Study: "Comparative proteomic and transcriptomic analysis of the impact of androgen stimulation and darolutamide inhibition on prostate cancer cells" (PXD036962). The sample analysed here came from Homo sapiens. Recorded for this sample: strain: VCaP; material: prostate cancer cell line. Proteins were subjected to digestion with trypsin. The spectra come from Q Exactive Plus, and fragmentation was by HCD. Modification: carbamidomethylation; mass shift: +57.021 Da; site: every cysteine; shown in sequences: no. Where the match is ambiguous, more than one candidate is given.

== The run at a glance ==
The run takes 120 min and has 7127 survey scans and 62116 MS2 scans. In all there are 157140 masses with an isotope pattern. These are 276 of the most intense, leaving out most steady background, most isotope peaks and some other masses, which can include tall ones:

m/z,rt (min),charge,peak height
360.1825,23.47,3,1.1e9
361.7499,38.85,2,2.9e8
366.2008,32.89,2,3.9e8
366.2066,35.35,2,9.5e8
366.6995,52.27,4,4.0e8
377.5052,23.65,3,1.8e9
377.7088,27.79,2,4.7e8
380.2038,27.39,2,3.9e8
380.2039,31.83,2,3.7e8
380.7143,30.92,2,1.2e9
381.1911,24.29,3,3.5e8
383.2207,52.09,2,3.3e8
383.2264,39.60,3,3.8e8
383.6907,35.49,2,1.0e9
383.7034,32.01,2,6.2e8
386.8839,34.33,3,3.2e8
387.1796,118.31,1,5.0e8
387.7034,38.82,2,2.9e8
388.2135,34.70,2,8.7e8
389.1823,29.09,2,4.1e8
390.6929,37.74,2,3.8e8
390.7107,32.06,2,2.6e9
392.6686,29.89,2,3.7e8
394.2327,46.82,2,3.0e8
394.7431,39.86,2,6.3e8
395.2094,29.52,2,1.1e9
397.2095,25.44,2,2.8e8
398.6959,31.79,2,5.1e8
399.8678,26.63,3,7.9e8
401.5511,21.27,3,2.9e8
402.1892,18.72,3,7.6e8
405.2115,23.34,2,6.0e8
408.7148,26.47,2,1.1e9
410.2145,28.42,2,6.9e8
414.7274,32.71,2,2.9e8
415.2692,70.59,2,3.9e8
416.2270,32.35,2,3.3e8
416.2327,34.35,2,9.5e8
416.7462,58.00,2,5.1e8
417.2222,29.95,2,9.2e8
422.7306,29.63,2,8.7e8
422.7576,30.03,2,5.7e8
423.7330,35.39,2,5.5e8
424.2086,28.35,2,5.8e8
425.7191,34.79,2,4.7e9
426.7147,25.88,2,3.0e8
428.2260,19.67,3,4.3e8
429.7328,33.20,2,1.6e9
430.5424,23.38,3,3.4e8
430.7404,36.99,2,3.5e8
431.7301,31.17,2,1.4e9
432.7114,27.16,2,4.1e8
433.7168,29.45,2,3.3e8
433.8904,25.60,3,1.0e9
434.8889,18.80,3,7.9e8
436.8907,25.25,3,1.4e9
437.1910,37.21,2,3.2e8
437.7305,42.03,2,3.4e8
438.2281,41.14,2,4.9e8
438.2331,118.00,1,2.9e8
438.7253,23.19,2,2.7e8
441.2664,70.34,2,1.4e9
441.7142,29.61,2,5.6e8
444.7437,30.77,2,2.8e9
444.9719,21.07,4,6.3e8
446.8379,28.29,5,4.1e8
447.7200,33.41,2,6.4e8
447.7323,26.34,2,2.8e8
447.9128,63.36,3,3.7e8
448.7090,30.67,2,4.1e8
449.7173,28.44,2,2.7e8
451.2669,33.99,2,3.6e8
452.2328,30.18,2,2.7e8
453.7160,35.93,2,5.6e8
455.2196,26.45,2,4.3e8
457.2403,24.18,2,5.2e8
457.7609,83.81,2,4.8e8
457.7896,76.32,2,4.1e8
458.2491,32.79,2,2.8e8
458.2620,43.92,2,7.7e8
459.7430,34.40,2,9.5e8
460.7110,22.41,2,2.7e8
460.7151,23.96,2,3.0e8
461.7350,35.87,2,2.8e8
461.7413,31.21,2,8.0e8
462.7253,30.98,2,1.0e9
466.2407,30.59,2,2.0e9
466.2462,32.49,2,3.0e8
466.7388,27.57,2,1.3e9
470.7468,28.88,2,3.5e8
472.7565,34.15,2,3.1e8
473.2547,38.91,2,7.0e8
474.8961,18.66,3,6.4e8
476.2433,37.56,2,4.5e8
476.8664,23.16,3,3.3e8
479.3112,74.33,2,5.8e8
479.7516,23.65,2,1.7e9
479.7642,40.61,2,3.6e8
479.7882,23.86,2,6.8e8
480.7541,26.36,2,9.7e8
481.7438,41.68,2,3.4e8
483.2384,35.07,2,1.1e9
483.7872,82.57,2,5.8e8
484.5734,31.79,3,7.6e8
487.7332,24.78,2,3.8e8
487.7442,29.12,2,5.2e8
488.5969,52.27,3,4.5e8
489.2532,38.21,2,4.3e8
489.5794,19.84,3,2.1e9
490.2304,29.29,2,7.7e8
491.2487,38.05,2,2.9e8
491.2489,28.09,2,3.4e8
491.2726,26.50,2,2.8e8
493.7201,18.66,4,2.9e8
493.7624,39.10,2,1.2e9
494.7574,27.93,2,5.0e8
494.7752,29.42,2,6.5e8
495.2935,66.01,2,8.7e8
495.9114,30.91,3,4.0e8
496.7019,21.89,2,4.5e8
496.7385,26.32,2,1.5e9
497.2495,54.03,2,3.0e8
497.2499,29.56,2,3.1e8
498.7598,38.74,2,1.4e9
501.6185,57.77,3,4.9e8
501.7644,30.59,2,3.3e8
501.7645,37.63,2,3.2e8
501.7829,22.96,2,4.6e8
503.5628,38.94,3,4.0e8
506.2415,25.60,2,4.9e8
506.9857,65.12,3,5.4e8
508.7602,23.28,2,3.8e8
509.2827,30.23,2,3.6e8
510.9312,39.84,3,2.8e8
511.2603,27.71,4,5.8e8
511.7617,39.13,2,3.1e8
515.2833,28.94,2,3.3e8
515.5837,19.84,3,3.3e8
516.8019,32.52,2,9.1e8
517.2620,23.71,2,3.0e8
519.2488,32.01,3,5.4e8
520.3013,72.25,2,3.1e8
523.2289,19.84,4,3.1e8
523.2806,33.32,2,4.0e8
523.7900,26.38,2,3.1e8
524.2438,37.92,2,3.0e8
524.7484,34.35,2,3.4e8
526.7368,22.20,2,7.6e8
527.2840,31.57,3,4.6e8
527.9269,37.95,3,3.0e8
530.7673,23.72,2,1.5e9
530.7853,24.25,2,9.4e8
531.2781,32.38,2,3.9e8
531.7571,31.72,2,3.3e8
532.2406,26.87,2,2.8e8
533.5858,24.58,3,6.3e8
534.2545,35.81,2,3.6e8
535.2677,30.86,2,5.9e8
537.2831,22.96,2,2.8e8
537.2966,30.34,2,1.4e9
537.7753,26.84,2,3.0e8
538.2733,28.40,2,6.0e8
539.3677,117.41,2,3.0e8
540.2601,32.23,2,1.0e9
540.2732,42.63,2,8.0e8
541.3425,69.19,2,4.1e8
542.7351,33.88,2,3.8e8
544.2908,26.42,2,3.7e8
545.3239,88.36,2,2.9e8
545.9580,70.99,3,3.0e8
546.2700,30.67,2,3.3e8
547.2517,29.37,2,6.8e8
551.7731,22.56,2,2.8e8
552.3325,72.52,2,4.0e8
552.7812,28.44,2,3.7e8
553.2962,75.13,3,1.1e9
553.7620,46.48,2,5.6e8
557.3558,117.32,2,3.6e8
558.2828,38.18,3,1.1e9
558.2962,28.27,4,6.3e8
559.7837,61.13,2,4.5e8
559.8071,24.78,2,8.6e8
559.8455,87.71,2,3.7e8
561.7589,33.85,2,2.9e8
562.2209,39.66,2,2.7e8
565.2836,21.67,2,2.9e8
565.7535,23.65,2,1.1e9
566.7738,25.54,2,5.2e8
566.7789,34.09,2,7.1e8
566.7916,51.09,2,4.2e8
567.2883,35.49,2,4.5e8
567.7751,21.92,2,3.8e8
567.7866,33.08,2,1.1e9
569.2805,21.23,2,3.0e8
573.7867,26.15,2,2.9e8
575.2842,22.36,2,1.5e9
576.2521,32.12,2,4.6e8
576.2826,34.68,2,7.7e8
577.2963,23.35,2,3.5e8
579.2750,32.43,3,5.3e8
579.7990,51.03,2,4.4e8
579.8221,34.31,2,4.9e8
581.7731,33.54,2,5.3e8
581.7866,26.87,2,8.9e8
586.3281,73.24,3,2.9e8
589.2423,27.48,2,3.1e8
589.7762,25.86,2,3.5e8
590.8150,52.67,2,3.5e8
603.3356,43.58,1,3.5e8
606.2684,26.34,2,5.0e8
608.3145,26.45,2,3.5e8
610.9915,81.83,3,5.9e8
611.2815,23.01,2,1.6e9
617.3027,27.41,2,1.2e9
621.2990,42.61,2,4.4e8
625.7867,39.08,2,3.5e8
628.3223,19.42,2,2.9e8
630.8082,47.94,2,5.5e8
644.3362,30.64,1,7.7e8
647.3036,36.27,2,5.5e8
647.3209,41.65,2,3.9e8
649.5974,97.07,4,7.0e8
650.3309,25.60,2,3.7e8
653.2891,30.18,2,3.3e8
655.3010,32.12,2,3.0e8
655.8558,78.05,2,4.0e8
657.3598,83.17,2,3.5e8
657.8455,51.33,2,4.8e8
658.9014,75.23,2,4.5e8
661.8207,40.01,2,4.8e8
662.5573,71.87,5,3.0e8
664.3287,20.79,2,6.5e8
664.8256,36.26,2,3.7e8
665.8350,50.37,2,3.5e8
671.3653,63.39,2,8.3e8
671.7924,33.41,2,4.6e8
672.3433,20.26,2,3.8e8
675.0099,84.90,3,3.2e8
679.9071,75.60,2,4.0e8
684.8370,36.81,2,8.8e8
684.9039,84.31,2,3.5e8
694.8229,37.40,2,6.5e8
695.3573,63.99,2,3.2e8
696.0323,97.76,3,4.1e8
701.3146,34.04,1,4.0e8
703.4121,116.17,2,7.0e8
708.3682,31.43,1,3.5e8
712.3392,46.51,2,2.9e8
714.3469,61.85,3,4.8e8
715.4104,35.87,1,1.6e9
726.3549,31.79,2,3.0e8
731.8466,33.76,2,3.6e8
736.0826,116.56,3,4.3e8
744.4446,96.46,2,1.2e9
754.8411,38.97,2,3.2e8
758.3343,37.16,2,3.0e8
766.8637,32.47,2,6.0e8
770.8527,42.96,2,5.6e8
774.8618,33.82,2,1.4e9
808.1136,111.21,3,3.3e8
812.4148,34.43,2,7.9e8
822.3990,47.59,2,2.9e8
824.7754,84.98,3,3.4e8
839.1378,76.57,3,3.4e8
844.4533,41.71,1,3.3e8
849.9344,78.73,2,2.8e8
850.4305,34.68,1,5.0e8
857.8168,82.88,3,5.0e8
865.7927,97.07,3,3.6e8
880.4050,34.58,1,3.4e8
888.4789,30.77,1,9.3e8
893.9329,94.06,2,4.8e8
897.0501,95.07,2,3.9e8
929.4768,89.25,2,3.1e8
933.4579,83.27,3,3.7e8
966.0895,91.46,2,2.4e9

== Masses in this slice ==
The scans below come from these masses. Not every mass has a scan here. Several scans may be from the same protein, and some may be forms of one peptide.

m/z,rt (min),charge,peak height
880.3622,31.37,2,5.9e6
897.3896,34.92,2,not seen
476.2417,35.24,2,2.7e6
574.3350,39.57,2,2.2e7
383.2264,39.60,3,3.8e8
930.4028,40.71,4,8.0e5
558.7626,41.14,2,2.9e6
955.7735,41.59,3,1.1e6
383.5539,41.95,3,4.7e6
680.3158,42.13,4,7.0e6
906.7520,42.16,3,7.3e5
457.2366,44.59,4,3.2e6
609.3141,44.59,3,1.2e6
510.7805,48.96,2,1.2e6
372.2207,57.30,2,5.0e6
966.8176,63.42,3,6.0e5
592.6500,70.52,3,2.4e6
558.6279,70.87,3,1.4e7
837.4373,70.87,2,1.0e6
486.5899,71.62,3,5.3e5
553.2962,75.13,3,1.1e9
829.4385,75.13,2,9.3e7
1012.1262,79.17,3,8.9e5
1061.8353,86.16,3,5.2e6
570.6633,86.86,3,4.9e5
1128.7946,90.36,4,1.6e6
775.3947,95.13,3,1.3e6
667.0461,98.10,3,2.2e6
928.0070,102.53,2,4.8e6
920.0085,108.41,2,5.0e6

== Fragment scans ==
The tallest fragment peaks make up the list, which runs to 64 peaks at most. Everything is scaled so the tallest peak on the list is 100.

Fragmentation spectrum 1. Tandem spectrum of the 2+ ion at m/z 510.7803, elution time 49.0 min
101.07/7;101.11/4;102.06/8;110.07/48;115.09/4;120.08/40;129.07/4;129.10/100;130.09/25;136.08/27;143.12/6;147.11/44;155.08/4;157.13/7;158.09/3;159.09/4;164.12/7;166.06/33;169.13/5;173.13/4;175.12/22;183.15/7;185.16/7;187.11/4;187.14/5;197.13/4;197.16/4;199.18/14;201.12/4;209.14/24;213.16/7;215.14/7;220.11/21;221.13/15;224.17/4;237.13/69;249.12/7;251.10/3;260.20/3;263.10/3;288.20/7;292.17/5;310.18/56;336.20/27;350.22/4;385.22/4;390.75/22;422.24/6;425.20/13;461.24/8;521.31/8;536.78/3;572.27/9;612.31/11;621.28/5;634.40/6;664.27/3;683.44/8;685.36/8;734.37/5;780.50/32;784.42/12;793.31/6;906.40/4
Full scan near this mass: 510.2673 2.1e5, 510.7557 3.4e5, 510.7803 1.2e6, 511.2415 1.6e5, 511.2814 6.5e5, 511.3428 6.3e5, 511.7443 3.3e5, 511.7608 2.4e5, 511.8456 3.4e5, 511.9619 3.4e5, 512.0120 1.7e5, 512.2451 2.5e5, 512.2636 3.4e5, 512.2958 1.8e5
Matches:
1. VHVIFN[Deamidated]YK (confidence 99%)
From: Calreticulin (CALR, P27797)
Peaks accounted for:
101.11 immonium K
110.07 immonium H
120.08 immonium F
129.10 y1-H2O
130.09 y1-NH3
136.08 immonium Y
147.11 y1
185.16 int VI-CO
209.14 a2
213.16 int VI
237.13 b2
263.10 int FN[Deamidated]
292.17 y2-H2O
310.18 y2
336.20 b3
350.22 int HVI
425.20 y3
461.24 y7²⁺
572.27 y4
685.36 y5
784.42 y6

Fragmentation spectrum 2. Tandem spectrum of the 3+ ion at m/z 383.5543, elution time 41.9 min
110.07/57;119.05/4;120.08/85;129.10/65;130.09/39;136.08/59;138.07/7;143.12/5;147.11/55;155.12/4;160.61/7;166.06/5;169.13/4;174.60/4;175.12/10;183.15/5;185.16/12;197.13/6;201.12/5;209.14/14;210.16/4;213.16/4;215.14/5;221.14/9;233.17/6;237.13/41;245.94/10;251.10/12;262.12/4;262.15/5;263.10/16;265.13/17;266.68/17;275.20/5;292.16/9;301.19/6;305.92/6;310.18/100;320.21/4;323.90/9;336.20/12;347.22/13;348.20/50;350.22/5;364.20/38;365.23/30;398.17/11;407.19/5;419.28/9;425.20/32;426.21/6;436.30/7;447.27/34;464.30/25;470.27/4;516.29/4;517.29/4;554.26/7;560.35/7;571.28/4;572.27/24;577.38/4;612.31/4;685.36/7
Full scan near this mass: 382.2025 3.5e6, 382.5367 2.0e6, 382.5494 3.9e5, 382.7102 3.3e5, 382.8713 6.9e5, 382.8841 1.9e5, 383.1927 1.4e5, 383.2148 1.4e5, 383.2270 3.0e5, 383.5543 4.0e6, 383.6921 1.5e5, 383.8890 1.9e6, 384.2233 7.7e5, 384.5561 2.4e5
Relative to scan 1, this peptide measures about 128.10 Da heavier. Shared peaks include that scan's y1, y2, y3, y4 and y5. Shifted by that mass: that scan's b2 to 365.23 (b3 here), b3 to 464.30 (b4 here).
Matches:
1. KVHVIFN[Deamidated]YK (confidence 99%)
From: Calreticulin (CALR, P27797)
Peaks accounted for:
110.07 immonium H
120.08 immonium F
129.10 y1-H2O
130.09 y1-NH3
136.08 immonium Y
147.11 y1
174.60 b3-NH3²⁺
185.16 int VI-CO
209.14 int VH-CO
210.16 b2-H2O
213.16 int VI
237.13 int VH
262.15 y6³⁺
263.10 int FN[Deamidated]
292.16 y2-H2O
310.18 y2
336.20 int VHV
347.22 b3-H2O
348.20 b3-NH3
350.22 int HVI
365.23 b3
407.19 y3-H2O
425.20 y3
436.30 a4
447.27 b4-NH3
464.30 b4
554.26 y4-H2O
560.35 b5-NH3
572.27 y4
577.38 b5
685.36 y5

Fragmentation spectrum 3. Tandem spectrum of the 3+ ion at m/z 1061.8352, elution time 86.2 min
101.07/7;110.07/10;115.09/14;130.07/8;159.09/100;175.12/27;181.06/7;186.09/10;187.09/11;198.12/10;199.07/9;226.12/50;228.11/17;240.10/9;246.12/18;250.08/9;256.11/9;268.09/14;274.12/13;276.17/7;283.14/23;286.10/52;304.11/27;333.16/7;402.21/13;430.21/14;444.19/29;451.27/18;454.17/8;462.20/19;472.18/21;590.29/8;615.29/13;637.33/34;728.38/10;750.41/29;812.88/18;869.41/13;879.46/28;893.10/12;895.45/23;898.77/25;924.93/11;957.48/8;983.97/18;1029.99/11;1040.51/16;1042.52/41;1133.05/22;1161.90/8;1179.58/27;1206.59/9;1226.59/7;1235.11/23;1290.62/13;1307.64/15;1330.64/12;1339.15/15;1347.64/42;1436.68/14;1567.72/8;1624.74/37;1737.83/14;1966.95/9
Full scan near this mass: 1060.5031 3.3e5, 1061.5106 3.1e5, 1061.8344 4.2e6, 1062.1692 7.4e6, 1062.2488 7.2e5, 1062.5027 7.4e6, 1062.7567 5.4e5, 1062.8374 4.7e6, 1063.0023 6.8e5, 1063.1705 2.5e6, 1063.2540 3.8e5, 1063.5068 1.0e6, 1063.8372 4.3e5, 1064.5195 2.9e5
Matches:
1. ESSWPQGFGQLTQLGMEQHYELGEYIR (confidence 99%)
From: Prostatic acid phosphatase (ACP3, P15309)
Peaks accounted for:
101.07 immonium Q
110.07 immonium H
159.09 immonium W
175.12 y1
186.09 int QG
198.12 int PQ-CO
199.07 b2-H2O
226.12 int PQ
246.12 int SW-CO
256.11 int SW-H2O
274.12 int SW
283.14 int PQG
286.10 b3-H2O
304.11 b3
333.16 int QGF
430.21 int PQGF
451.27 y3
472.18 b4-H2O
590.29 y9²⁺
615.29 int PQGFGQ
637.33 y5
750.41 y6
812.88 y13²⁺
869.41 y14²⁺
879.46 y7
924.93 y15-NH3²⁺
983.97 y16²⁺
1040.51 y17²⁺
1042.52 y8
1133.05 y19²⁺
1179.58 y9
1206.59 y20²⁺
1226.59 y21-NH3²⁺
1290.62 y10-NH3
1307.64 y10
1347.64 y23²⁺
1436.68 y11
1567.72 y12
1624.74 y13
1737.83 y14
1966.95 y16

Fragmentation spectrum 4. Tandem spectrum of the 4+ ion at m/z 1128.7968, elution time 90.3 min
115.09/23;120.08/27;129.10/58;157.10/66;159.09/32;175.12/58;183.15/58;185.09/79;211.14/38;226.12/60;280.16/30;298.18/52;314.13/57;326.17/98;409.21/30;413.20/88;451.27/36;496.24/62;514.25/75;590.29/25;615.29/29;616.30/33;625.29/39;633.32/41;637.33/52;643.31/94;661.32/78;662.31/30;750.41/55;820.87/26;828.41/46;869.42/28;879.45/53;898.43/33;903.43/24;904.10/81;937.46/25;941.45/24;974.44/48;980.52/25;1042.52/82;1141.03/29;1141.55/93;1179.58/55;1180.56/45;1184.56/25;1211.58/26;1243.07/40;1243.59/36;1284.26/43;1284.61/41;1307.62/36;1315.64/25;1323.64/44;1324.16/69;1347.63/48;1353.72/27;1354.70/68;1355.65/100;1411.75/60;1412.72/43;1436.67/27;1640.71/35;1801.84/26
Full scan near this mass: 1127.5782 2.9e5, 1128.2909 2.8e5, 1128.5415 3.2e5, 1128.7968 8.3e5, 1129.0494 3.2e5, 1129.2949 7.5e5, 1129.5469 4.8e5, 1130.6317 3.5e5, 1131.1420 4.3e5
Matches:
1. SPIDTFPTDPIKESSWPQGFGQLTQLGM[Oxidation]EQHYELGEYIR selected as M+1 (confidence 90%)
From: Prostatic acid phosphatase (ACP3, P15309)
Peaks accounted for:
120.08 immonium F
157.10 a2
159.09 immonium W
175.12 y1
183.15 int PI-CO
185.09 b2
211.14 int PI
226.12 int PQ
280.16 b3-H2O
298.18 b3
314.13 int PTD
326.17 int PID
413.20 b4
451.27 y3
496.24 b5-H2O
514.25 b5
590.29 y9²⁺
633.32 a6
637.33 y5
643.31 b6-H2O
661.32 b6
750.41 y6
820.87 y13²⁺
879.45 y7
904.10 y23³⁺
941.45 y15²⁺
974.44 b9
1042.52 y8
1141.03 y19²⁺
1179.58 y9
1184.56 b11
1211.58 b32³⁺
1243.07 y21²⁺
1284.26 y33³⁺
1307.62 y10
1315.64 b24²⁺
1355.65 y23²⁺
1436.67 y11
1640.71 y13
1801.84 b16

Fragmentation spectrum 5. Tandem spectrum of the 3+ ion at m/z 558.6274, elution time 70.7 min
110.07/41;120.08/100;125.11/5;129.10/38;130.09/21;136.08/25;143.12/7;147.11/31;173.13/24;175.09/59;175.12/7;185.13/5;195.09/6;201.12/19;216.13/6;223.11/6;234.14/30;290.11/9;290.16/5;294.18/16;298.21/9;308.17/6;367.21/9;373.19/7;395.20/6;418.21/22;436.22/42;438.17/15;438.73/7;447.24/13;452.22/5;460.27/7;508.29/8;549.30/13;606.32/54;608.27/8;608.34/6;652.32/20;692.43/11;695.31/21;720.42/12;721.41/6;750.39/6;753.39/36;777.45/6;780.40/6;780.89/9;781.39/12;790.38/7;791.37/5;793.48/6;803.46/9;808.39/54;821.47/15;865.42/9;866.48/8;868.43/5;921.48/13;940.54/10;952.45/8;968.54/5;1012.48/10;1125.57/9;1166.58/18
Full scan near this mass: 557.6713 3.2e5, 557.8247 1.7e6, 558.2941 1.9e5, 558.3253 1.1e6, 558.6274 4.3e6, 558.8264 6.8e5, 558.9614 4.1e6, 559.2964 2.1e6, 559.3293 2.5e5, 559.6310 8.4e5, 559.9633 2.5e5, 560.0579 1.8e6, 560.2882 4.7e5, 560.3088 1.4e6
Matches:
1. LSGLHGQDLFGIW[Oxidation]SK (confidence 90%)
From: Prostatic acid phosphatase (ACP3, P15309)
Peaks accounted for:
110.07 immonium H
120.08 immonium F
129.10 y1-H2O
130.09 y1-NH3
147.11 y1
173.13 a2
195.09 int HG
201.12 b2
216.13 y2-H2O
234.14 y2
290.11 int W[Oxidation]S
308.17 int GLH
373.19 int GIW[Oxidation]
395.20 int SGLH
418.21 y3-H2O
436.22 y3
438.17 int HGQD
508.29 b5
549.30 y4
606.32 y5
652.32 y11²⁺
753.39 y6
780.40 a8
780.89 y14²⁺
781.39 y14²⁺+i
790.38 b8-H2O
791.37 b8-NH3
808.39 b8
866.48 y7
921.48 b9
1125.57 b11
1166.58 y10

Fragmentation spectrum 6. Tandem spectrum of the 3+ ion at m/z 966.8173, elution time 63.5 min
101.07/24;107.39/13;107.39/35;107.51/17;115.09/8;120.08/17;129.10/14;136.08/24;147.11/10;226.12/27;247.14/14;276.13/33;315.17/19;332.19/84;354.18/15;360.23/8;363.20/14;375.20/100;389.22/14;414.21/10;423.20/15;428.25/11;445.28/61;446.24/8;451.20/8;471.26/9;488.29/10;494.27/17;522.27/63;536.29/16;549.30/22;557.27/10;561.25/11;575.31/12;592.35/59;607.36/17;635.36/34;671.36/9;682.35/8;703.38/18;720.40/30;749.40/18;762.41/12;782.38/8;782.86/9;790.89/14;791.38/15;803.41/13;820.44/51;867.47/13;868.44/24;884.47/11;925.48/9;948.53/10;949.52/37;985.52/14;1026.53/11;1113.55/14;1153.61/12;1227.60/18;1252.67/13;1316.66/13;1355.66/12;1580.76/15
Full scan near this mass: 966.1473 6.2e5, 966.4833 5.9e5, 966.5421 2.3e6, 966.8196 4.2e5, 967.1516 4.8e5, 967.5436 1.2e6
Matches:
1. YHLM[Oxidation]PIITPAYPQQNSTYNVSTSTR (confidence 90%)
From: Poly(A) polymerase gamma (PAPOLG, Q9BWT3)
Peaks accounted for:
101.07 immonium Q
136.08 immonium Y
363.20 y3
414.21 b3
446.24 y4-H2O
561.25 b4
782.86 y14-H2O²⁺
884.47 b7
985.52 b8
1153.61 b10
1252.67 b11-CH4SO
1316.66 b11

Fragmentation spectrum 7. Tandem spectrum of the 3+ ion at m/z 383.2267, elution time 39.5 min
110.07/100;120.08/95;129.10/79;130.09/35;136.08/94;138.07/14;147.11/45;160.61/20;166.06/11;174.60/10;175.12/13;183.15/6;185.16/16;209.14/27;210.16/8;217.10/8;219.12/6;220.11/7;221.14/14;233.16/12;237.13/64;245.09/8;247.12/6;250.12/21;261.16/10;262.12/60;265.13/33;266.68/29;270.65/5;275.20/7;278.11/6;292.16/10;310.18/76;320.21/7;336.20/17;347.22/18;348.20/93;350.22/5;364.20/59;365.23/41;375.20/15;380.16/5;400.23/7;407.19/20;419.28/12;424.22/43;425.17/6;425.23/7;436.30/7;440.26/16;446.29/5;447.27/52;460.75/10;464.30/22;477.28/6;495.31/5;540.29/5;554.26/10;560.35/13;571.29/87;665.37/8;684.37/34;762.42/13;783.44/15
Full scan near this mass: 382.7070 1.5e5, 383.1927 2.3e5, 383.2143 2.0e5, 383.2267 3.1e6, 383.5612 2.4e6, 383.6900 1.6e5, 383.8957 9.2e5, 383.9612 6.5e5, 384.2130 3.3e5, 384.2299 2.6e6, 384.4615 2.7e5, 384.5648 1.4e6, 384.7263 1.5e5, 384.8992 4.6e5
Compared with scan 2, this peptide measures about 0.98 Da lighter. The peaks in common include that scan's b3, b4, y1 and y2. Moved by the same mass: scan 2's y3 to 424.22, y4 to 571.29, y5 to 684.37.
Matches:
1. KVHVIFNYK (confidence 99%)
From: Calreticulin (CALR, P27797)
Peaks accounted for:
110.07 immonium H
120.08 immonium F
129.10 y1-H2O
130.09 y1-NH3
136.08 immonium Y
147.11 y1
174.60 b3-NH3²⁺
209.14 int VH-CO
210.16 b2-H2O
233.16 int IF-CO
237.13 int VH
250.12 int NY-CO
261.16 int IF
262.12 int FN
278.11 int NY
292.16 y2-H2O
310.18 y2
336.20 int VHV
347.22 b3-H2O
348.20 b3-NH3
350.22 int HVI
365.23 b3
375.20 int IFN
407.19 y3-NH3
424.22 y3
436.30 a4
446.29 b4-H2O
447.27 b4-NH3
460.75 y7²⁺
464.30 b4
554.26 y4-NH3
560.35 b5-NH3
571.29 y4
684.37 y5
783.44 y6

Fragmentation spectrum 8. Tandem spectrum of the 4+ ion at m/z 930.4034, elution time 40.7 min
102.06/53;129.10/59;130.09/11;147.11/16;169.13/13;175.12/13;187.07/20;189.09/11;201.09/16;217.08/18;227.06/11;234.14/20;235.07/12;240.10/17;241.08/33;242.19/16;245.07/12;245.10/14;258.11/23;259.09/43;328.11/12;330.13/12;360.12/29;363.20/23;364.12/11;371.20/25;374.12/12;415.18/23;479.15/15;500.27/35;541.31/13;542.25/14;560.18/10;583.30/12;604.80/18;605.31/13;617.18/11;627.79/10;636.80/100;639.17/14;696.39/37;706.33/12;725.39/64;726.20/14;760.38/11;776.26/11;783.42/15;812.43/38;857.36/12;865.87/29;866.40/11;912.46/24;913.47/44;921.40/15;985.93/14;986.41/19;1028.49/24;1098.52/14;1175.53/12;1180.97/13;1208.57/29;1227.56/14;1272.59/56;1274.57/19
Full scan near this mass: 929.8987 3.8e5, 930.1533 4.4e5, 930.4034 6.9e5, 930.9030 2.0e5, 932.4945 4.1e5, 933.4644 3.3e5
Matches:
1. IKEEPVSEEGEEDEEQEAEEEPM[Oxidation]DTSPSGLHSK selected as M+2 (confidence 98%)
From: DNA-directed RNA polymerase III subunit RPC5 (POLR3E, Q9NVU0)
Peaks accounted for:
102.06 immonium E
129.10 y1-H2O
130.09 y1-NH3
147.11 y1
187.07 int EG
189.09 int TS
201.09 int EA
217.08 int SE
227.06 int ED-H2O
234.14 y2
240.10 int EQ-H2O
241.08 int EE-H2O
242.19 b2
245.07 int ED
245.10 int PM[Oxidation]
258.11 int EQ
259.09 int EE
330.13 int EAE
360.12 int PM[Oxidation]D
363.20 y7²⁺
364.12 int M[Oxidation]DT
371.20 y3
374.12 int EED
500.27 b4
541.31 y5
542.25 int PVSEE
604.80 y12-CH4SO²⁺
627.79 y12-H2O²⁺
636.80 y12²⁺
696.39 b6
725.39 y7
783.42 b7
812.43 y8
857.36 y16-NH3²⁺
865.87 y16²⁺
912.46 b8
913.47 y9
921.40 y17-H2O²⁺
985.93 y18-NH3²⁺
1028.49 y10
1098.52 b10
1175.53 y11
1180.97 y21²⁺
1227.56 b11
1272.59 y12

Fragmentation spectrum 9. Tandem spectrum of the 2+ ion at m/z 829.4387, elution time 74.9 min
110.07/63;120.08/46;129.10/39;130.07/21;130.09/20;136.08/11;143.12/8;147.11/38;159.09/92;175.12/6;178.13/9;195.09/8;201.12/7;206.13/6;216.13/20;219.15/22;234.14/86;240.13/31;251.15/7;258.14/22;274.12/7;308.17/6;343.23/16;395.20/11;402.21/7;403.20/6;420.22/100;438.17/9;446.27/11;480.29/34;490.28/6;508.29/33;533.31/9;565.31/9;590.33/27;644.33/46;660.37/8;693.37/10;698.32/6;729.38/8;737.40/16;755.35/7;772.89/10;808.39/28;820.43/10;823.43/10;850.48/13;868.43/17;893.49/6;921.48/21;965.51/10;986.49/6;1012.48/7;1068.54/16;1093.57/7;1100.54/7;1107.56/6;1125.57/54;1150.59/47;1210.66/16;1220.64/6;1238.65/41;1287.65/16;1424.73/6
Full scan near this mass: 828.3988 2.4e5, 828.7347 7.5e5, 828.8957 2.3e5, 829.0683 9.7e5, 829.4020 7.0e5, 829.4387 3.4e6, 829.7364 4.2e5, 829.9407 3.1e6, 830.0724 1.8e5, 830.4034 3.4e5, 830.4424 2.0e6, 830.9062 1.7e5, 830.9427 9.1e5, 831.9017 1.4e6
Compared with scan 5, this peptide measures about 16.00 Da lighter. Shared peaks include scan 5's b2, b5, b8, b9, b11, y1 and y2. Shifted by that mass: that scan's y3 to 420.22, y4 to 533.31, y5 to 590.33, y6 to 737.40, y7 to 850.48.
Matches:
1. LSGLHGQDLFGIWSK (confidence 99%)
From: Prostatic acid phosphatase (ACP3, P15309)
Peaks accounted for:
110.07 immonium H
120.08 immonium F
129.10 y1-H2O
130.09 y1-NH3
147.11 y1
159.09 immonium W
195.09 int HG
201.12 b2
216.13 y2-H2O
234.14 y2
240.13 b3-H2O
251.15 int LH
258.14 b3
274.12 int WS
308.17 int GLH
395.20 int SGLH
402.21 y3-H2O
403.20 y3-NH3
420.22 y3
438.17 int HGQD
480.29 a5
490.28 b5-H2O
508.29 b5
533.31 y4
565.31 b6
590.33 y5
644.33 y11²⁺
693.37 b7
729.38 y13²⁺
737.40 y6
772.89 y14²⁺
808.39 b8
820.43 prec-H2O²⁺
850.48 y7
893.49 a9
921.48 b9
965.51 y8
1068.54 b10
1093.57 y9
1107.56 b11-H2O
1125.57 b11
1150.59 y10
1210.66 a12
1220.64 b12-H2O
1238.65 b12
1287.65 y11
1424.73 b13
Further peaks fit a co-eluting peptide: FVDGLM[Oxidation]IHSGDPVNYYVDTAVR, charge 3, m/z 828.74; its peaks: y1 175.12, y4 446.27, y6 660.37, y7 823.43, y8 986.49, y9 1100.54

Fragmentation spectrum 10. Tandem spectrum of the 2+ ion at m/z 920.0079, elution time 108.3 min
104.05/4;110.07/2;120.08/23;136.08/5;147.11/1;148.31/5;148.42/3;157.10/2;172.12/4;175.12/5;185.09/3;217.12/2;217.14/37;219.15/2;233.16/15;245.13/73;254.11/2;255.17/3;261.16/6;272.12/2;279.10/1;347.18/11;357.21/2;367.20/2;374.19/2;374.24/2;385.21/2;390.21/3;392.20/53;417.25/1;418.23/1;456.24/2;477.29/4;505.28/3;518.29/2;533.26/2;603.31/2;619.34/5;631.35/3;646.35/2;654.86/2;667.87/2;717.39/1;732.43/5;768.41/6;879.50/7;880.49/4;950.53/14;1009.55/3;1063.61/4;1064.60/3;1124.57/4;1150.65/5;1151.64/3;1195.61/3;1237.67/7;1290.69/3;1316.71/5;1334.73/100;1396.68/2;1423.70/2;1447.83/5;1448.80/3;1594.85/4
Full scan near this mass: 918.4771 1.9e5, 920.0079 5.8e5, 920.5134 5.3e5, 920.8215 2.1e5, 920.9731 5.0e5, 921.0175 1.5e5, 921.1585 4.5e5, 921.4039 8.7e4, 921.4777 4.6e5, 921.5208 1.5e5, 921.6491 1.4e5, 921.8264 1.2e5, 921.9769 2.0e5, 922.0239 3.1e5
Matches:
1. MIFIPSSIAFLTTLER (confidence 99%)
From: Estradiol 17-beta-dehydrogenase 11 (HSD17B11, Q8NBQ5)
Peaks accounted for:
104.05 immonium M
120.08 immonium F
157.10 int PS-CO
175.12 y1
185.09 int PS
217.14 a2
233.16 int IF-CO
245.13 b2
254.11 int PSS-H2O
261.16 int IF
272.12 int PSS
374.19 b3-H2O
374.24 int IFI
385.21 int IPSS
392.20 b3
417.25 y3
456.24 int PSSIA
477.29 a4
505.28 b4
518.29 y4
619.34 y5
667.87 y12²⁺
732.43 y6
879.50 y7
950.53 y8
1063.61 y9
1150.65 y10
1237.67 y11
1316.71 y12-H2O
1334.73 y12
1447.83 y13

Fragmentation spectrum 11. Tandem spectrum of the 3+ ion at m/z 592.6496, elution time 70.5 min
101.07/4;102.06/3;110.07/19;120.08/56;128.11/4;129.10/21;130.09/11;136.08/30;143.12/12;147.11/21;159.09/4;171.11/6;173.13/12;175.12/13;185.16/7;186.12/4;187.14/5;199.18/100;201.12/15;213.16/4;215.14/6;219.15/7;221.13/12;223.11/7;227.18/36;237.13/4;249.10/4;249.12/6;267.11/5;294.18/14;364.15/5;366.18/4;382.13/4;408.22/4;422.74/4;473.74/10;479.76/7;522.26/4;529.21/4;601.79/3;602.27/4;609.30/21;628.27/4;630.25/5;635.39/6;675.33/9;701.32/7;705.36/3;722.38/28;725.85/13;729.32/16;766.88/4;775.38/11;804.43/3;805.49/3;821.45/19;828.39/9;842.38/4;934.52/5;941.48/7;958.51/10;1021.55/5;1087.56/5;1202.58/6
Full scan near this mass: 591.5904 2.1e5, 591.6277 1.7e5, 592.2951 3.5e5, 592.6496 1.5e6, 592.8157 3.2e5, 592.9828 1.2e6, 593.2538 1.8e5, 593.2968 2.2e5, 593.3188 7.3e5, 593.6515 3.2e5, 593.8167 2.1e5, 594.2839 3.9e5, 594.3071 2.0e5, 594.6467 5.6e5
Matches:
1. LIVTFDEHVISNNFK (confidence 99%)
From: Rap1 GTPase-activating protein 1 (RAP1GAP, P47736)
Peaks accounted for:
102.06 immonium E
110.07 immonium H
120.08 immonium F
129.10 y1-H2O
130.09 y1-NH3
147.11 y1
173.13 int VT-CO
185.16 int IV-CO
199.18 a2
201.12 int VT
213.16 int IV
221.13 int TF-CO
227.18 b2
237.13 int HV
249.10 int EH-H2O
249.12 int TF
267.11 int EH
294.18 y2
364.15 int TFD
366.18 int EHV
382.13 int DEH
408.22 y3
479.76 y8²⁺
522.26 y4
529.21 int FDEH
601.79 y10²⁺
609.30 y5
675.33 y11²⁺
705.36 y6-NH3
722.38 y6
725.85 y12²⁺
775.38 y13²⁺
804.43 y7-NH3
821.45 y7
941.48 y8-NH3
958.51 y8
1087.56 y9
1202.58 y10

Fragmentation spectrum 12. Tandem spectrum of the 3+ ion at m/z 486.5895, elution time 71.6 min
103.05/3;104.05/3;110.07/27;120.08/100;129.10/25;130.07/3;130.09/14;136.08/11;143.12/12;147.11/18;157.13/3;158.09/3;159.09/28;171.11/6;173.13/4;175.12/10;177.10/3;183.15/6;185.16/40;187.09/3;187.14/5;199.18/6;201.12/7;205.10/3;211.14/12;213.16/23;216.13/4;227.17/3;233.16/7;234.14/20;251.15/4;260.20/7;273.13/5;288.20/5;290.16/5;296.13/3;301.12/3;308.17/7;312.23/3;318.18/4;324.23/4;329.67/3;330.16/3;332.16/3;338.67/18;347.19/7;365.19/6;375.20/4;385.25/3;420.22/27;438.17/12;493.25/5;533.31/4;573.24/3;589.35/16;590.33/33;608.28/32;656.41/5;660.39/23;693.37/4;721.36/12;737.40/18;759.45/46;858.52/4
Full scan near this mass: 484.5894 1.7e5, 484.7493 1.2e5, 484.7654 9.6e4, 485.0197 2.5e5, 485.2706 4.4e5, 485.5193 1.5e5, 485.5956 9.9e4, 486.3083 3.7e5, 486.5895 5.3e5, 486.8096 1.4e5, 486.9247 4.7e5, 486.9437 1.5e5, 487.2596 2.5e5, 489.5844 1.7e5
Against scan 9, this peptide measures about 200.12 Da lighter. Recurring here: scan 9's y1, y2, y3, y4, y5 and y6. Moved by the same mass: that scan's b5 to 308.17 (b3 here), b6 to 365.19 (b4 here), b7 to 493.25 (b5 here), b8 to 608.28 (b6 here), b9 to 721.36 (b7 here).
Matches:
1. GLHGQDLFGIWSK (confidence 99%)
From: Prostatic acid phosphatase (ACP3, P15309)
Peaks accounted for:
110.07 immonium H
120.08 immonium F
129.10 y1-H2O
130.09 y1-NH3
143.12 a2
147.11 y1
159.09 immonium W
171.11 b2
177.10 int FG-CO
205.10 int FG
216.13 y2-H2O
234.14 y2
251.15 int LH
290.16 b3-H2O
296.13 b6-NH3²⁺
301.12 int GQD
308.17 b3
318.18 int LFG
347.19 b4-H2O
365.19 b4
420.22 y3
438.17 int HGQD
493.25 b5
533.31 y4
590.33 y5
608.28 b6
693.37 a7
721.36 b7
737.40 y6

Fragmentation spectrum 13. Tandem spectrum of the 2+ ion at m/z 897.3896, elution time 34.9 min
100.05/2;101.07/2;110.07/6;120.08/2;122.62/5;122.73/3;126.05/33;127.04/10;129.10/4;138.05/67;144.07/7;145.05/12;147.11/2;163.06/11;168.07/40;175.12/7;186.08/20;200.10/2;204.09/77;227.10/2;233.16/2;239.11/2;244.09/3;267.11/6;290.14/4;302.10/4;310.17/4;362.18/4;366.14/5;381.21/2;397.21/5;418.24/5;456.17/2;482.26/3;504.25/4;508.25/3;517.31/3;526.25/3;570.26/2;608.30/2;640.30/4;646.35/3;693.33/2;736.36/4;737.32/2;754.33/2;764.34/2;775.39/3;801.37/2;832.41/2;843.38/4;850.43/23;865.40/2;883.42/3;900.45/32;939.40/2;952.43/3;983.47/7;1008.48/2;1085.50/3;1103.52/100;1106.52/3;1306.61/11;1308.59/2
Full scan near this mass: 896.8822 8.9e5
Matches:
1. FLN[Glycan:HexNAc2Hex3]ESYK selected as M+1 (confidence 90%)
From: Prostatic acid phosphatase (ACP3, P15309)
Peaks accounted for:
120.08 immonium F
129.10 y1-H2O
138.05 oxonium HexNAc fragment
144.07 oxonium HexNAc fragment
147.11 y1
168.07 oxonium HexNAc-2H2O
186.08 oxonium HexNAc-H2O
204.09 oxonium HexNAc
233.16 a2
244.09 int NE
310.17 y2
366.14 oxonium HexHexNAc
397.21 y3
504.25 b4
508.25 y4-H2O
526.25 y4
640.30 y5
736.36 y6-NH3
737.32 b6-NH3
754.33 b6
900.45 Y0
1103.52 Y1
1306.61 Y2

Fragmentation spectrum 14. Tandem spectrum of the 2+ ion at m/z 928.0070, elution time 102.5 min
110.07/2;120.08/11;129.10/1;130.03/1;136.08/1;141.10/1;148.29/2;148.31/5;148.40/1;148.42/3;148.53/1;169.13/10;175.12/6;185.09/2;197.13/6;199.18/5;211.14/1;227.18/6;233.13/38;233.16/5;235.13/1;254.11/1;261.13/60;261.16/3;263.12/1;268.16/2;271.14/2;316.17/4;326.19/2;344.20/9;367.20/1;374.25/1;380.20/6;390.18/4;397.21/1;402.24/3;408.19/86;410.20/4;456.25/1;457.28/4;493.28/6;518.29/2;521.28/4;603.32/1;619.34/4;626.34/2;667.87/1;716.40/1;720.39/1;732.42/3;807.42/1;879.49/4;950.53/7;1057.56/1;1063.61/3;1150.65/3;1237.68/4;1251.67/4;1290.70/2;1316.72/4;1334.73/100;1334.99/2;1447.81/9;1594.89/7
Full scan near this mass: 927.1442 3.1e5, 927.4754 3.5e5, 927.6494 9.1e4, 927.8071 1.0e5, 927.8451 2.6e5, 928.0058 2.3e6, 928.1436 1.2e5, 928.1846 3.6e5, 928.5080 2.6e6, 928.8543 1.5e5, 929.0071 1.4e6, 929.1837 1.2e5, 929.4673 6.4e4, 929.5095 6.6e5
Against scan 10, the neutral mass is about 16.00 Da heavier. The peaks in common include scan 10's y7, y8, y9, y10, y11, y12, y12²⁺ and y13. Moved by the same mass: that scan's b2 to 261.13, b3 to 408.19, b4 to 521.28.
Matches:
1. M[Oxidation]IFIPSSIAFLTTLER (confidence 99%)
From: Estradiol 17-beta-dehydrogenase 11 (HSD17B11, Q8NBQ5)
Peaks accounted for:
120.08 immonium F
175.12 y1
185.09 int PS
197.13 b2-CH4SO
211.14 int IP
233.13 a2
261.13 b2
344.20 b3-CH4SO
380.20 a3
390.18 b3-H2O
408.19 b3
456.25 int PSSIA
457.28 b4-CH4SO
493.28 a4
518.29 y4
521.28 b4
603.32 int PSSIAF
619.34 y5
667.87 y12²⁺
732.42 y6
879.49 y7
950.53 y8
1063.61 y9
1150.65 y10
1237.68 y11
1316.72 y12-H2O
1334.73 y12
1447.81 y13
1594.89 y14
Further peaks fit a co-eluting peptide: LLLPVAEYFSGVQLPPHLSPFVTEK, charge 3, m/z 927.85; its peaks: b2 227.18, y6 720.39, y7 807.42, y9 1057.56, y11 1251.67

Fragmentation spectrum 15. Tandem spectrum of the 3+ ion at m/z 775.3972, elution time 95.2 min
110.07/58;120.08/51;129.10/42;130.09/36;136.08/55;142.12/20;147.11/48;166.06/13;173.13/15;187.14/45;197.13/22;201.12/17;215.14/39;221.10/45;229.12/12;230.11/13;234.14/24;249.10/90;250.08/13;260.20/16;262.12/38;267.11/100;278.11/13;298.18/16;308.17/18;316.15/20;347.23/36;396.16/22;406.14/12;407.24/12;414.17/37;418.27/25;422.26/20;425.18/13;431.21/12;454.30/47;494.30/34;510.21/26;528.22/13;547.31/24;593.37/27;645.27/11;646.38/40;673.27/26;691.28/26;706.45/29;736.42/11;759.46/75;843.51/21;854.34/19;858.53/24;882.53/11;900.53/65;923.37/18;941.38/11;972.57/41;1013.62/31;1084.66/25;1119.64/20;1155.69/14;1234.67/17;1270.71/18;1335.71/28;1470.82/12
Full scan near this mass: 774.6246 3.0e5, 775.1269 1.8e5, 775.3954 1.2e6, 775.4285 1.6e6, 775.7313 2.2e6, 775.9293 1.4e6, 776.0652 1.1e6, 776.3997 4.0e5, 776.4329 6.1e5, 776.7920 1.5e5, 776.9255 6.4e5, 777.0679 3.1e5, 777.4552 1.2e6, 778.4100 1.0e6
Matches:
1. EHFNYYSLDAALGHLVFSLK (confidence 99%)
From: Rap1 GTPase-activating protein 1 (RAP1GAP, P47736)
Peaks accounted for:
110.07 immonium H
120.08 immonium F
129.10 y1-H2O
130.09 y1-NH3
136.08 immonium Y
147.11 y1
173.13 int SL-CO
201.12 int SL
229.12 int LD
249.10 b2-H2O
260.20 y2
262.12 int FN
267.11 b2
278.11 int NY
308.17 int LGH
316.15 int SLD
347.23 y3
396.16 b3-H2O
407.24 int GHLV
414.17 b3
422.26 y7²⁺
425.18 int FNY
494.30 y4
510.21 b4-H2O
528.22 b4
593.37 y5
673.27 b5-H2O
691.28 b5
706.45 y6
843.51 y7
854.34 b6
882.53 y8-H2O
900.53 y8
923.37 b7-H2O
941.38 b7
1013.62 y9
1084.66 y10
1155.69 y11
1270.71 y12
1470.82 y14
Further peaks fit a co-eluting peptide: LTTDFNVIVEALSK, charge 2, m/z 775.43; its peaks: b2 215.14, y2 234.14, y4 418.27, b4 431.21, y5 547.31, y6 646.38, y7 759.46, y8 858.53, y9 972.57, y10 1119.64, y11 1234.67, y12 1335.71

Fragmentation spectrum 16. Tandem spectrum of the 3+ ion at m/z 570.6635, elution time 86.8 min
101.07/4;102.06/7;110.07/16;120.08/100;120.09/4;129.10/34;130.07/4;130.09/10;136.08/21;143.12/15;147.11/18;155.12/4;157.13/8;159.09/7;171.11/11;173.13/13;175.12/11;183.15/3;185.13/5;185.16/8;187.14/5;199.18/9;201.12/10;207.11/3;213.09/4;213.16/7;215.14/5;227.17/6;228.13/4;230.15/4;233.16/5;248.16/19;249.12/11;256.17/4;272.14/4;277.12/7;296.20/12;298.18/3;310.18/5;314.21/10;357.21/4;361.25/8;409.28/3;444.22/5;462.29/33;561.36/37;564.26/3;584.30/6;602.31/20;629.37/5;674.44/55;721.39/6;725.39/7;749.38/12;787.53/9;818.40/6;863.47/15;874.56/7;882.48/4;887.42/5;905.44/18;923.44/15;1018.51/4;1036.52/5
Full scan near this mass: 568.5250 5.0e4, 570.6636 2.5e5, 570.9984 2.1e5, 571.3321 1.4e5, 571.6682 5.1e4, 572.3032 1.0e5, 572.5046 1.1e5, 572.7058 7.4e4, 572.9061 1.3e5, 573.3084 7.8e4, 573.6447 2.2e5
Matches:
1. KLDTSGFSSILVTLTK (confidence 99%)
From: BLOC-2 complex member HPS3 (HPS3, Q969F9)
Peaks accounted for:
120.08 immonium F
129.10 y1-H2O
130.09 y1-NH3
147.11 y1
173.13 int SI-CO
185.16 int LV-CO
187.14 int TL-CO
199.18 int IL-CO
201.12 int SI
213.16 int LV
215.14 int TL
227.17 int IL
230.15 y2-H2O
248.16 y2
296.20 int SIL-H2O
314.21 int SIL
357.21 b3
361.25 y3
462.29 y4
561.36 y5
584.30 b6-H2O
602.31 b6
674.44 y6
721.39 a7
749.38 b7
787.53 y7
818.40 b8-H2O
874.56 y8
905.44 b9-H2O
923.44 b9
1018.51 b10-H2O
1036.52 b10

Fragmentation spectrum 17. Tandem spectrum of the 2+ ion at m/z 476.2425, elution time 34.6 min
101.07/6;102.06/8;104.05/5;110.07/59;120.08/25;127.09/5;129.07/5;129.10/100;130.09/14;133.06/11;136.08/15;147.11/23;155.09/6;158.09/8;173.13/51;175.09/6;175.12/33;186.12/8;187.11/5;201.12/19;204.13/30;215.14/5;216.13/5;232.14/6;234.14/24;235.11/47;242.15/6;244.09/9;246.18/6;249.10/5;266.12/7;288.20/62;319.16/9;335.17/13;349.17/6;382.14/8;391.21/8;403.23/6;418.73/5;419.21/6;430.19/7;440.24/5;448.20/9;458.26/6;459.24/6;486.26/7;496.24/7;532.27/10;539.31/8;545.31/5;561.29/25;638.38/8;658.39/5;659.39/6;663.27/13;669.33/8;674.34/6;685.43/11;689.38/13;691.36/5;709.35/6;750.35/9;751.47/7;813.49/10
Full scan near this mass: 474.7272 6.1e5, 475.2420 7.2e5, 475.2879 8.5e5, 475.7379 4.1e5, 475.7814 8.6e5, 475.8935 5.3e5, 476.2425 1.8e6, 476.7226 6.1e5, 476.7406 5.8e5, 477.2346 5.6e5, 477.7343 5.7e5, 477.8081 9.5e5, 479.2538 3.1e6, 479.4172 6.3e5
Matches:
1. DFKIEDGK (confidence 99%)
From: Cyclin-G-associated kinase (GAK, O14976)
Peaks accounted for:
102.06 immonium E
120.08 immonium F
129.10 y1-H2O
130.09 y1-NH3
147.11 y1
186.12 y2-H2O
187.11 y2-NH3
204.13 y2
235.11 a2
319.16 y3
418.73 y7²⁺
430.19 y4-H2O
448.20 y4
486.26 int KIED
561.29 y5
689.38 y6

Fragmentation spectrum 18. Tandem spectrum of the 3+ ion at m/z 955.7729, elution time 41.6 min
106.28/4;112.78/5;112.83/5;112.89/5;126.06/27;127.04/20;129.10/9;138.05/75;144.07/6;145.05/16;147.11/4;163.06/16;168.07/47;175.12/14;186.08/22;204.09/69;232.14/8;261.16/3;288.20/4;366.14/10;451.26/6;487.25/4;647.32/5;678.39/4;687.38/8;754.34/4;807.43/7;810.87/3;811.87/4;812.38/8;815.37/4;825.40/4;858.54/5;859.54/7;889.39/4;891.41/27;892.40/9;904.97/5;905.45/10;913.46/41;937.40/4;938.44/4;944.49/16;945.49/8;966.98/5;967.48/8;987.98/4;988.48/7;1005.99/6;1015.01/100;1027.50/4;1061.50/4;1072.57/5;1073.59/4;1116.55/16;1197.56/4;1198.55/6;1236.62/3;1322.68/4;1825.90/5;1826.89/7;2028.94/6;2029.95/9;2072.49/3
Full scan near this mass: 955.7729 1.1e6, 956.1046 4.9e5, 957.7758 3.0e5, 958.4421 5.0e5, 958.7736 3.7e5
Matches:
1. FLNESYKHEQVYIR with an N-glycan of about 1038 Da, composition not settled, taking the precursor as the M+1 isotope peak (confidence 90%)
From: Prostatic acid phosphatase (ACP3, P15309)
Peaks accounted for:
138.05 oxonium HexNAc fragment
144.07 oxonium HexNAc fragment
168.07 oxonium HexNAc-2H2O
175.12 y1
186.08 oxonium HexNAc-H2O
204.09 oxonium HexNAc
261.16 b2
288.20 y2
366.14 oxonium HexHexNAc
451.26 y3
678.39 y5
754.34 b6
807.43 y6
913.46 Y0²⁺
944.49 y7
1015.01 Y1²⁺
1116.55 Y2²⁺
1197.56 Y3²⁺
1322.68 y10
1825.90 Y0
1826.89 Y0+i

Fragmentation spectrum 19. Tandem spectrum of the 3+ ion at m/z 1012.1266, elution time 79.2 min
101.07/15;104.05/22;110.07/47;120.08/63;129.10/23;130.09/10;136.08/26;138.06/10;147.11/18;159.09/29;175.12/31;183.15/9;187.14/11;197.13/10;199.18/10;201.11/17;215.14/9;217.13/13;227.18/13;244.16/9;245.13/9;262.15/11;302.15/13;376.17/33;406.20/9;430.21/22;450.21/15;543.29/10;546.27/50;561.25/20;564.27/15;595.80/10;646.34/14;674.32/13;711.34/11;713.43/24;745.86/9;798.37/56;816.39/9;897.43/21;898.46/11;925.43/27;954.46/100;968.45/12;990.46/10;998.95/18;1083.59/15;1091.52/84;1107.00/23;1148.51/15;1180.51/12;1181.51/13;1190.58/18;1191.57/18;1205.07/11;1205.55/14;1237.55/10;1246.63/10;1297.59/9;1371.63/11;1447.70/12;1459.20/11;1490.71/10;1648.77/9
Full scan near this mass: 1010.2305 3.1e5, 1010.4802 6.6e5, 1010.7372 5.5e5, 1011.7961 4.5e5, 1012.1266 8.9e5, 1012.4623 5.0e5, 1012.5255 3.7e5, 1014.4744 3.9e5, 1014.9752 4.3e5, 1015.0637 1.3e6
Matches:
1. MPFGQLM[Oxidation]SEFGGSGTGGWVHGVSFSASGSR selected as M+1 (confidence 99%)
From: Actin-related protein 2/3 complex subunit 1A (ARPC1A, Q92747)
Peaks accounted for:
101.07 immonium Q
104.05 immonium M
110.07 immonium H
120.08 immonium F
159.09 immonium W
175.12 y1
201.11 a2
245.13 y2-NH3
262.15 y2
302.15 y3-NH3
376.17 b3
406.20 y4
430.21 int PFGQ
543.29 int PFGQL
546.27 y11²⁺
561.25 b5
564.27 y6
595.80 y12²⁺
646.34 a6
674.32 b6
711.34 y7
745.86 y15²⁺
798.37 y8
816.39 y17-NH3²⁺
897.43 y9
925.43 y20²⁺
954.46 y10
990.46 y21-NH3²⁺
998.95 y21²⁺
1091.52 y11
1107.00 y23²⁺
1148.51 y24-CH4SO²⁺
1180.51 y24²⁺
1190.58 y12
1490.71 y15
1648.77 y17

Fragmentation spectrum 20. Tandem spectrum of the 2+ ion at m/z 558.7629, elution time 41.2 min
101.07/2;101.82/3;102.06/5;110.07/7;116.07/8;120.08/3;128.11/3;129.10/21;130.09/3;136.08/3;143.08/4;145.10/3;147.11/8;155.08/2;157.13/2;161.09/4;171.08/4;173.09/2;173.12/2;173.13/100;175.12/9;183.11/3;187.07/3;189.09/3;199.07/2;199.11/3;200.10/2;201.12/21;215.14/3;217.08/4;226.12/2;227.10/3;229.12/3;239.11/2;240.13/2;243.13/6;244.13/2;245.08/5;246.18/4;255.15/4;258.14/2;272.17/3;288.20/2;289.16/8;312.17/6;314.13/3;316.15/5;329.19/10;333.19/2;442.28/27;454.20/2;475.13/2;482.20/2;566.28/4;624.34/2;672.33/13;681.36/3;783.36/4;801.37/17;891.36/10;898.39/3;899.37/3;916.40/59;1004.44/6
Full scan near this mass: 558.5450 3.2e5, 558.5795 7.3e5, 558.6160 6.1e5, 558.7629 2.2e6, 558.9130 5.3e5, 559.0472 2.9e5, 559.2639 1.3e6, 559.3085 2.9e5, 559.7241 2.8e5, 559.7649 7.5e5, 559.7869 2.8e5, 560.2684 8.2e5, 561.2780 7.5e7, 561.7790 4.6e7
Matches:
1. SLDEDDLGPR (confidence 99%)
From: WASP homolog-associated protein with actin, membranes and microtubules (WHAMM, Q8TF30)
Peaks accounted for:
102.06 immonium E
155.08 int GP
173.13 a2
175.12 y1
183.11 b2-H2O
201.12 b2
217.08 int DE-CO
229.12 int LD
245.08 int DE
255.15 y2-NH3
272.17 y2
312.17 y3-NH3
316.15 b3
329.19 y3
442.28 y4
475.13 int DEDD
672.33 y6
783.36 y7-H2O
801.37 y7
898.39 y8-H2O
899.37 y8-NH3
916.40 y8

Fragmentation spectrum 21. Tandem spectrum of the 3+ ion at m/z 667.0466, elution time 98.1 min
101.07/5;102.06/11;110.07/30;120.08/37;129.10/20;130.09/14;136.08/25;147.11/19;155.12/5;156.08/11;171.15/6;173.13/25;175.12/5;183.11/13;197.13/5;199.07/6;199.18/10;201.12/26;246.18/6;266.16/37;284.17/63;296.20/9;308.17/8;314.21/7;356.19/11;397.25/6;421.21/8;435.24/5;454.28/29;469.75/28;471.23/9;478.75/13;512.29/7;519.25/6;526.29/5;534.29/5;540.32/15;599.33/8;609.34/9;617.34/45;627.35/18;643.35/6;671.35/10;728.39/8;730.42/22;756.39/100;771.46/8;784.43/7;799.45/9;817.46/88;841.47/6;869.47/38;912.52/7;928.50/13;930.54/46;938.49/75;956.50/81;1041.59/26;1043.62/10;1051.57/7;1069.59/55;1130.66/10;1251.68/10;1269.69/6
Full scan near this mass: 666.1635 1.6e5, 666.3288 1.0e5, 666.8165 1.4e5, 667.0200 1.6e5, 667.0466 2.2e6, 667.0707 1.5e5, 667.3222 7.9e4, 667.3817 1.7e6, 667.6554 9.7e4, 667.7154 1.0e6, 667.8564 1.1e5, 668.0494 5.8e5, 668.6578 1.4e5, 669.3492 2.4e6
Matches:
1. [Formyl]-LRELSELSLLSLYGIHK (confidence 80%)
From: Prostatic acid phosphatase (ACP3, P15309), if the peptide is right
Peaks accounted for:
102.06 immonium E
110.07 immonium H
129.10 y1-H2O
130.09 y1-NH3
136.08 immonium Y
147.11 y1
173.13 int LS-CO
183.11 int LS-H2O
201.12 int LS
266.16 y2-H2O
284.17 y2
296.20 int LSL-H2O
308.17 int GIH
314.21 int LSL
397.25 y3
421.21 int SLYG
435.24 b7²⁺
454.28 y4
469.75 b8-H2O²⁺
471.23 int YGIH
478.75 b8²⁺
526.29 b9-H2O²⁺
540.32 b4
609.34 b5-H2O
617.34 y5
627.35 b5
730.42 y6
756.39 b6
799.45 y7-H2O
817.46 y7
841.47 a7
869.47 b7
912.52 y8-H2O
930.54 y8
938.49 b8-H2O
956.50 b8
1041.59 a9
1043.62 y9
1051.57 b9-H2O
1069.59 b9
1130.66 y10
1269.69 b11

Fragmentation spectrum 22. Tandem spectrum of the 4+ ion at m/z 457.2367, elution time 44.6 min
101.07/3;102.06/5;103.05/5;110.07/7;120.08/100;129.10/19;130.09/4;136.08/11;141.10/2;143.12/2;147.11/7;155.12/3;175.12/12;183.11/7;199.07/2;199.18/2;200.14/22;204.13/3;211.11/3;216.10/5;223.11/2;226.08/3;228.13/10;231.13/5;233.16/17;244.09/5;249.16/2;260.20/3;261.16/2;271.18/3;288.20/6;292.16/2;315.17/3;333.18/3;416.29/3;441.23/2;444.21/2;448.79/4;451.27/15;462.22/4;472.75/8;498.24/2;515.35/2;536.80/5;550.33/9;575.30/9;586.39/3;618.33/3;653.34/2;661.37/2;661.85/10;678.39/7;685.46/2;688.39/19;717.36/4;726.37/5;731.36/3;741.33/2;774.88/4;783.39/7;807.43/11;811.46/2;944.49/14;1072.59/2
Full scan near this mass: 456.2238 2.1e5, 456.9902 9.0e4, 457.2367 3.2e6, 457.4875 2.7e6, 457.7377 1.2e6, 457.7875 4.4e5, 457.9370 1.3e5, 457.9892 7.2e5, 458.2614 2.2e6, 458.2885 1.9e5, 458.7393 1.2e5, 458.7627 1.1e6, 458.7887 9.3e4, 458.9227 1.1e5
Matches:
1. FLNESYKHEQVYIR (confidence 99%)
From: Prostatic acid phosphatase (ACP3, P15309)
Peaks accounted for:
101.07 immonium Q
102.06 immonium E
110.07 immonium H
120.08 immonium F
136.08 immonium Y
175.12 y1
200.14 int LN-CO
216.10 int NE-CO
226.08 int NE-H2O
228.13 int LN
233.16 a2
244.09 int NE
261.16 b2
271.18 y2-NH3
288.20 y2
292.16 int YK
444.21 int LNES
451.27 y3
472.75 y7²⁺
536.80 y8²⁺
550.33 y4
618.33 y9²⁺
661.37 y5-NH3
661.85 y10²⁺
678.39 y5
717.36 y11-H2O²⁺
726.37 y11²⁺
774.88 y12-NH3²⁺
783.39 y12²⁺
807.43 y6
944.49 y7
1072.59 y8

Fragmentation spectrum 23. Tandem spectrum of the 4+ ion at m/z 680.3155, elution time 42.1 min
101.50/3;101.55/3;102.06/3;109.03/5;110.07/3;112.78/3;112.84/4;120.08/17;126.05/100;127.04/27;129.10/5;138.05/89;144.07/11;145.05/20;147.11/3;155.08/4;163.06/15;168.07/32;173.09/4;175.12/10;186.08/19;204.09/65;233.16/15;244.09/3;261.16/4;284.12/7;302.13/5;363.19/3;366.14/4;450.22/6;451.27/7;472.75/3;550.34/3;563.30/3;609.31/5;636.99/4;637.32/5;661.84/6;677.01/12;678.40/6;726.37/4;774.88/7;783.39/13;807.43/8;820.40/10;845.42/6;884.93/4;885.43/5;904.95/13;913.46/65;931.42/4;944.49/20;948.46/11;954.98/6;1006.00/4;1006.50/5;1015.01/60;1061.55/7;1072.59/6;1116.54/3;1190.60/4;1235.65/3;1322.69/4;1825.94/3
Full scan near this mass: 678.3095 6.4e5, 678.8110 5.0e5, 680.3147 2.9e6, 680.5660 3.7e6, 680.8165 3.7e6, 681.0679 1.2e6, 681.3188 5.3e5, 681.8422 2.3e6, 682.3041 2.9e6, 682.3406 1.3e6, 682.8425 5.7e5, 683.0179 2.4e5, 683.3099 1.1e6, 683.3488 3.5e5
Matches:
1. FLN[Glycan:HexNAc2Hex3]ESYKHEQVYIR (confidence 90%)
From: Prostatic acid phosphatase (ACP3, P15309)
Peaks accounted for:
102.06 immonium E
110.07 immonium H
120.08 immonium F
138.05 oxonium HexNAc fragment
144.07 oxonium HexNAc fragment
168.07 oxonium HexNAc-2H2O
175.12 y1
186.08 oxonium HexNAc-H2O
204.09 oxonium HexNAc
233.16 a2
244.09 int NE
261.16 b2
366.14 oxonium HexHexNAc
451.27 y3
472.75 y7²⁺
550.34 y4
609.31 Y0³⁺
661.84 y10²⁺
677.01 Y1³⁺
678.40 y5
726.37 y11²⁺
774.88 y12-NH3²⁺
783.39 y12²⁺
807.43 y6
913.46 Y0²⁺
944.49 y7
1015.01 Y1²⁺
1072.59 y8
1116.54 Y2²⁺
1235.65 y9
1322.69 y10

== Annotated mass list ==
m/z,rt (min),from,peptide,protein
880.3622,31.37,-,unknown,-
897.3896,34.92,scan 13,FLN[Glycan:HexNAc2Hex3]ESYK selected as M+1,ACP3
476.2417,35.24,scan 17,DFKIEDGK,GAK
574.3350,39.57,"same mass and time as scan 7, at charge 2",KVHVIFNYK,CALR
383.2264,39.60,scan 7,KVHVIFNYK,CALR
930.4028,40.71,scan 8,IKEEPVSEEGEEDEEQEAEEEPM[Oxidation]DTSPSGLHSK selected as M+2,POLR3E
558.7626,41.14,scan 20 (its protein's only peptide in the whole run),SLDEDDLGPR,WHAMM (rests on one peptide)
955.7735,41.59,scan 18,"FLNESYKHEQVYIR with an N-glycan of about 1038 Da, composition not settled, taking the precursor as the M+1 isotope peak",ACP3
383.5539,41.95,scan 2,KVHVIFN[Deamidated]YK,CALR
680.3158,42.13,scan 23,FLN[Glycan:HexNAc2Hex3]ESYKHEQVYIR,ACP3
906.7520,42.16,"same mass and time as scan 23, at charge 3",FLN[Glycan:HexNAc2Hex3]ESYKHEQVYIR,ACP3
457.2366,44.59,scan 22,FLNESYKHEQVYIR,ACP3
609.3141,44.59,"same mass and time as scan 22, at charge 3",FLNESYKHEQVYIR,ACP3
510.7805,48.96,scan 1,VHVIFN[Deamidated]YK,CALR
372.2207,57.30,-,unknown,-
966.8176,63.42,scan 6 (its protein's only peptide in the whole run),YHLM[Oxidation]PIITPAYPQQNSTYNVSTSTR,PAPOLG (rests on one peptide)
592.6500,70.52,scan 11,LIVTFDEHVISNNFK,RAP1GAP
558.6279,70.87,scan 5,LSGLHGQDLFGIW[Oxidation]SK,ACP3
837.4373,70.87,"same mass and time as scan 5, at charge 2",LSGLHGQDLFGIW[Oxidation]SK,ACP3
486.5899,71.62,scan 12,GLHGQDLFGIWSK,ACP3
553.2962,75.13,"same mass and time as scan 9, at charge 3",LSGLHGQDLFGIWSK,ACP3
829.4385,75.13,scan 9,LSGLHGQDLFGIWSK,ACP3
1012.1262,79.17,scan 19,MPFGQLM[Oxidation]SEFGGSGTGGWVHGVSFSASGSR selected as M+1,ARPC1A
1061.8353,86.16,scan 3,ESSWPQGFGQLTQLGMEQHYELGEYIR,ACP3
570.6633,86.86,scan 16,KLDTSGFSSILVTLTK,HPS3
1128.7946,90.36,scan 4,SPIDTFPTDPIKESSWPQGFGQLTQLGM[Oxidation]EQHYELGEYIR selected as M+1,ACP3
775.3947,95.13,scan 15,EHFNYYSLDAALGHLVFSLK,RAP1GAP
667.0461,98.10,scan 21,[Formyl]-LRELSELSLLSLYGIHK (uncertain),"ACP3, if the peptide is right"
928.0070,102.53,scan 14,M[Oxidation]IFIPSSIAFLTTLER,HSD17B11
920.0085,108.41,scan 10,MIFIPSSIAFLTTLER,HSD17B11

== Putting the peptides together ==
- Scans 1, 2 and 7: 2 peptides of Calreticulin (CALR, P27797). These scans cover residues 143-151 of its 417 residues.
- Scans 3, 4, 5, 9, 12, 13, 18, 22 and 23: 6 peptides of Prostatic acid phosphatase (ACP3, P15309). These scans cover residues 48-86, 92-105 and 194-208 of its 386 residues. Scan 21 may belong here too.
- Scans 11 and 15: 2 peptides of Rap1 GTPase-activating protein 1 (RAP1GAP, P47736). These scans cover residues 98-117 and 180-194 of its 663 residues.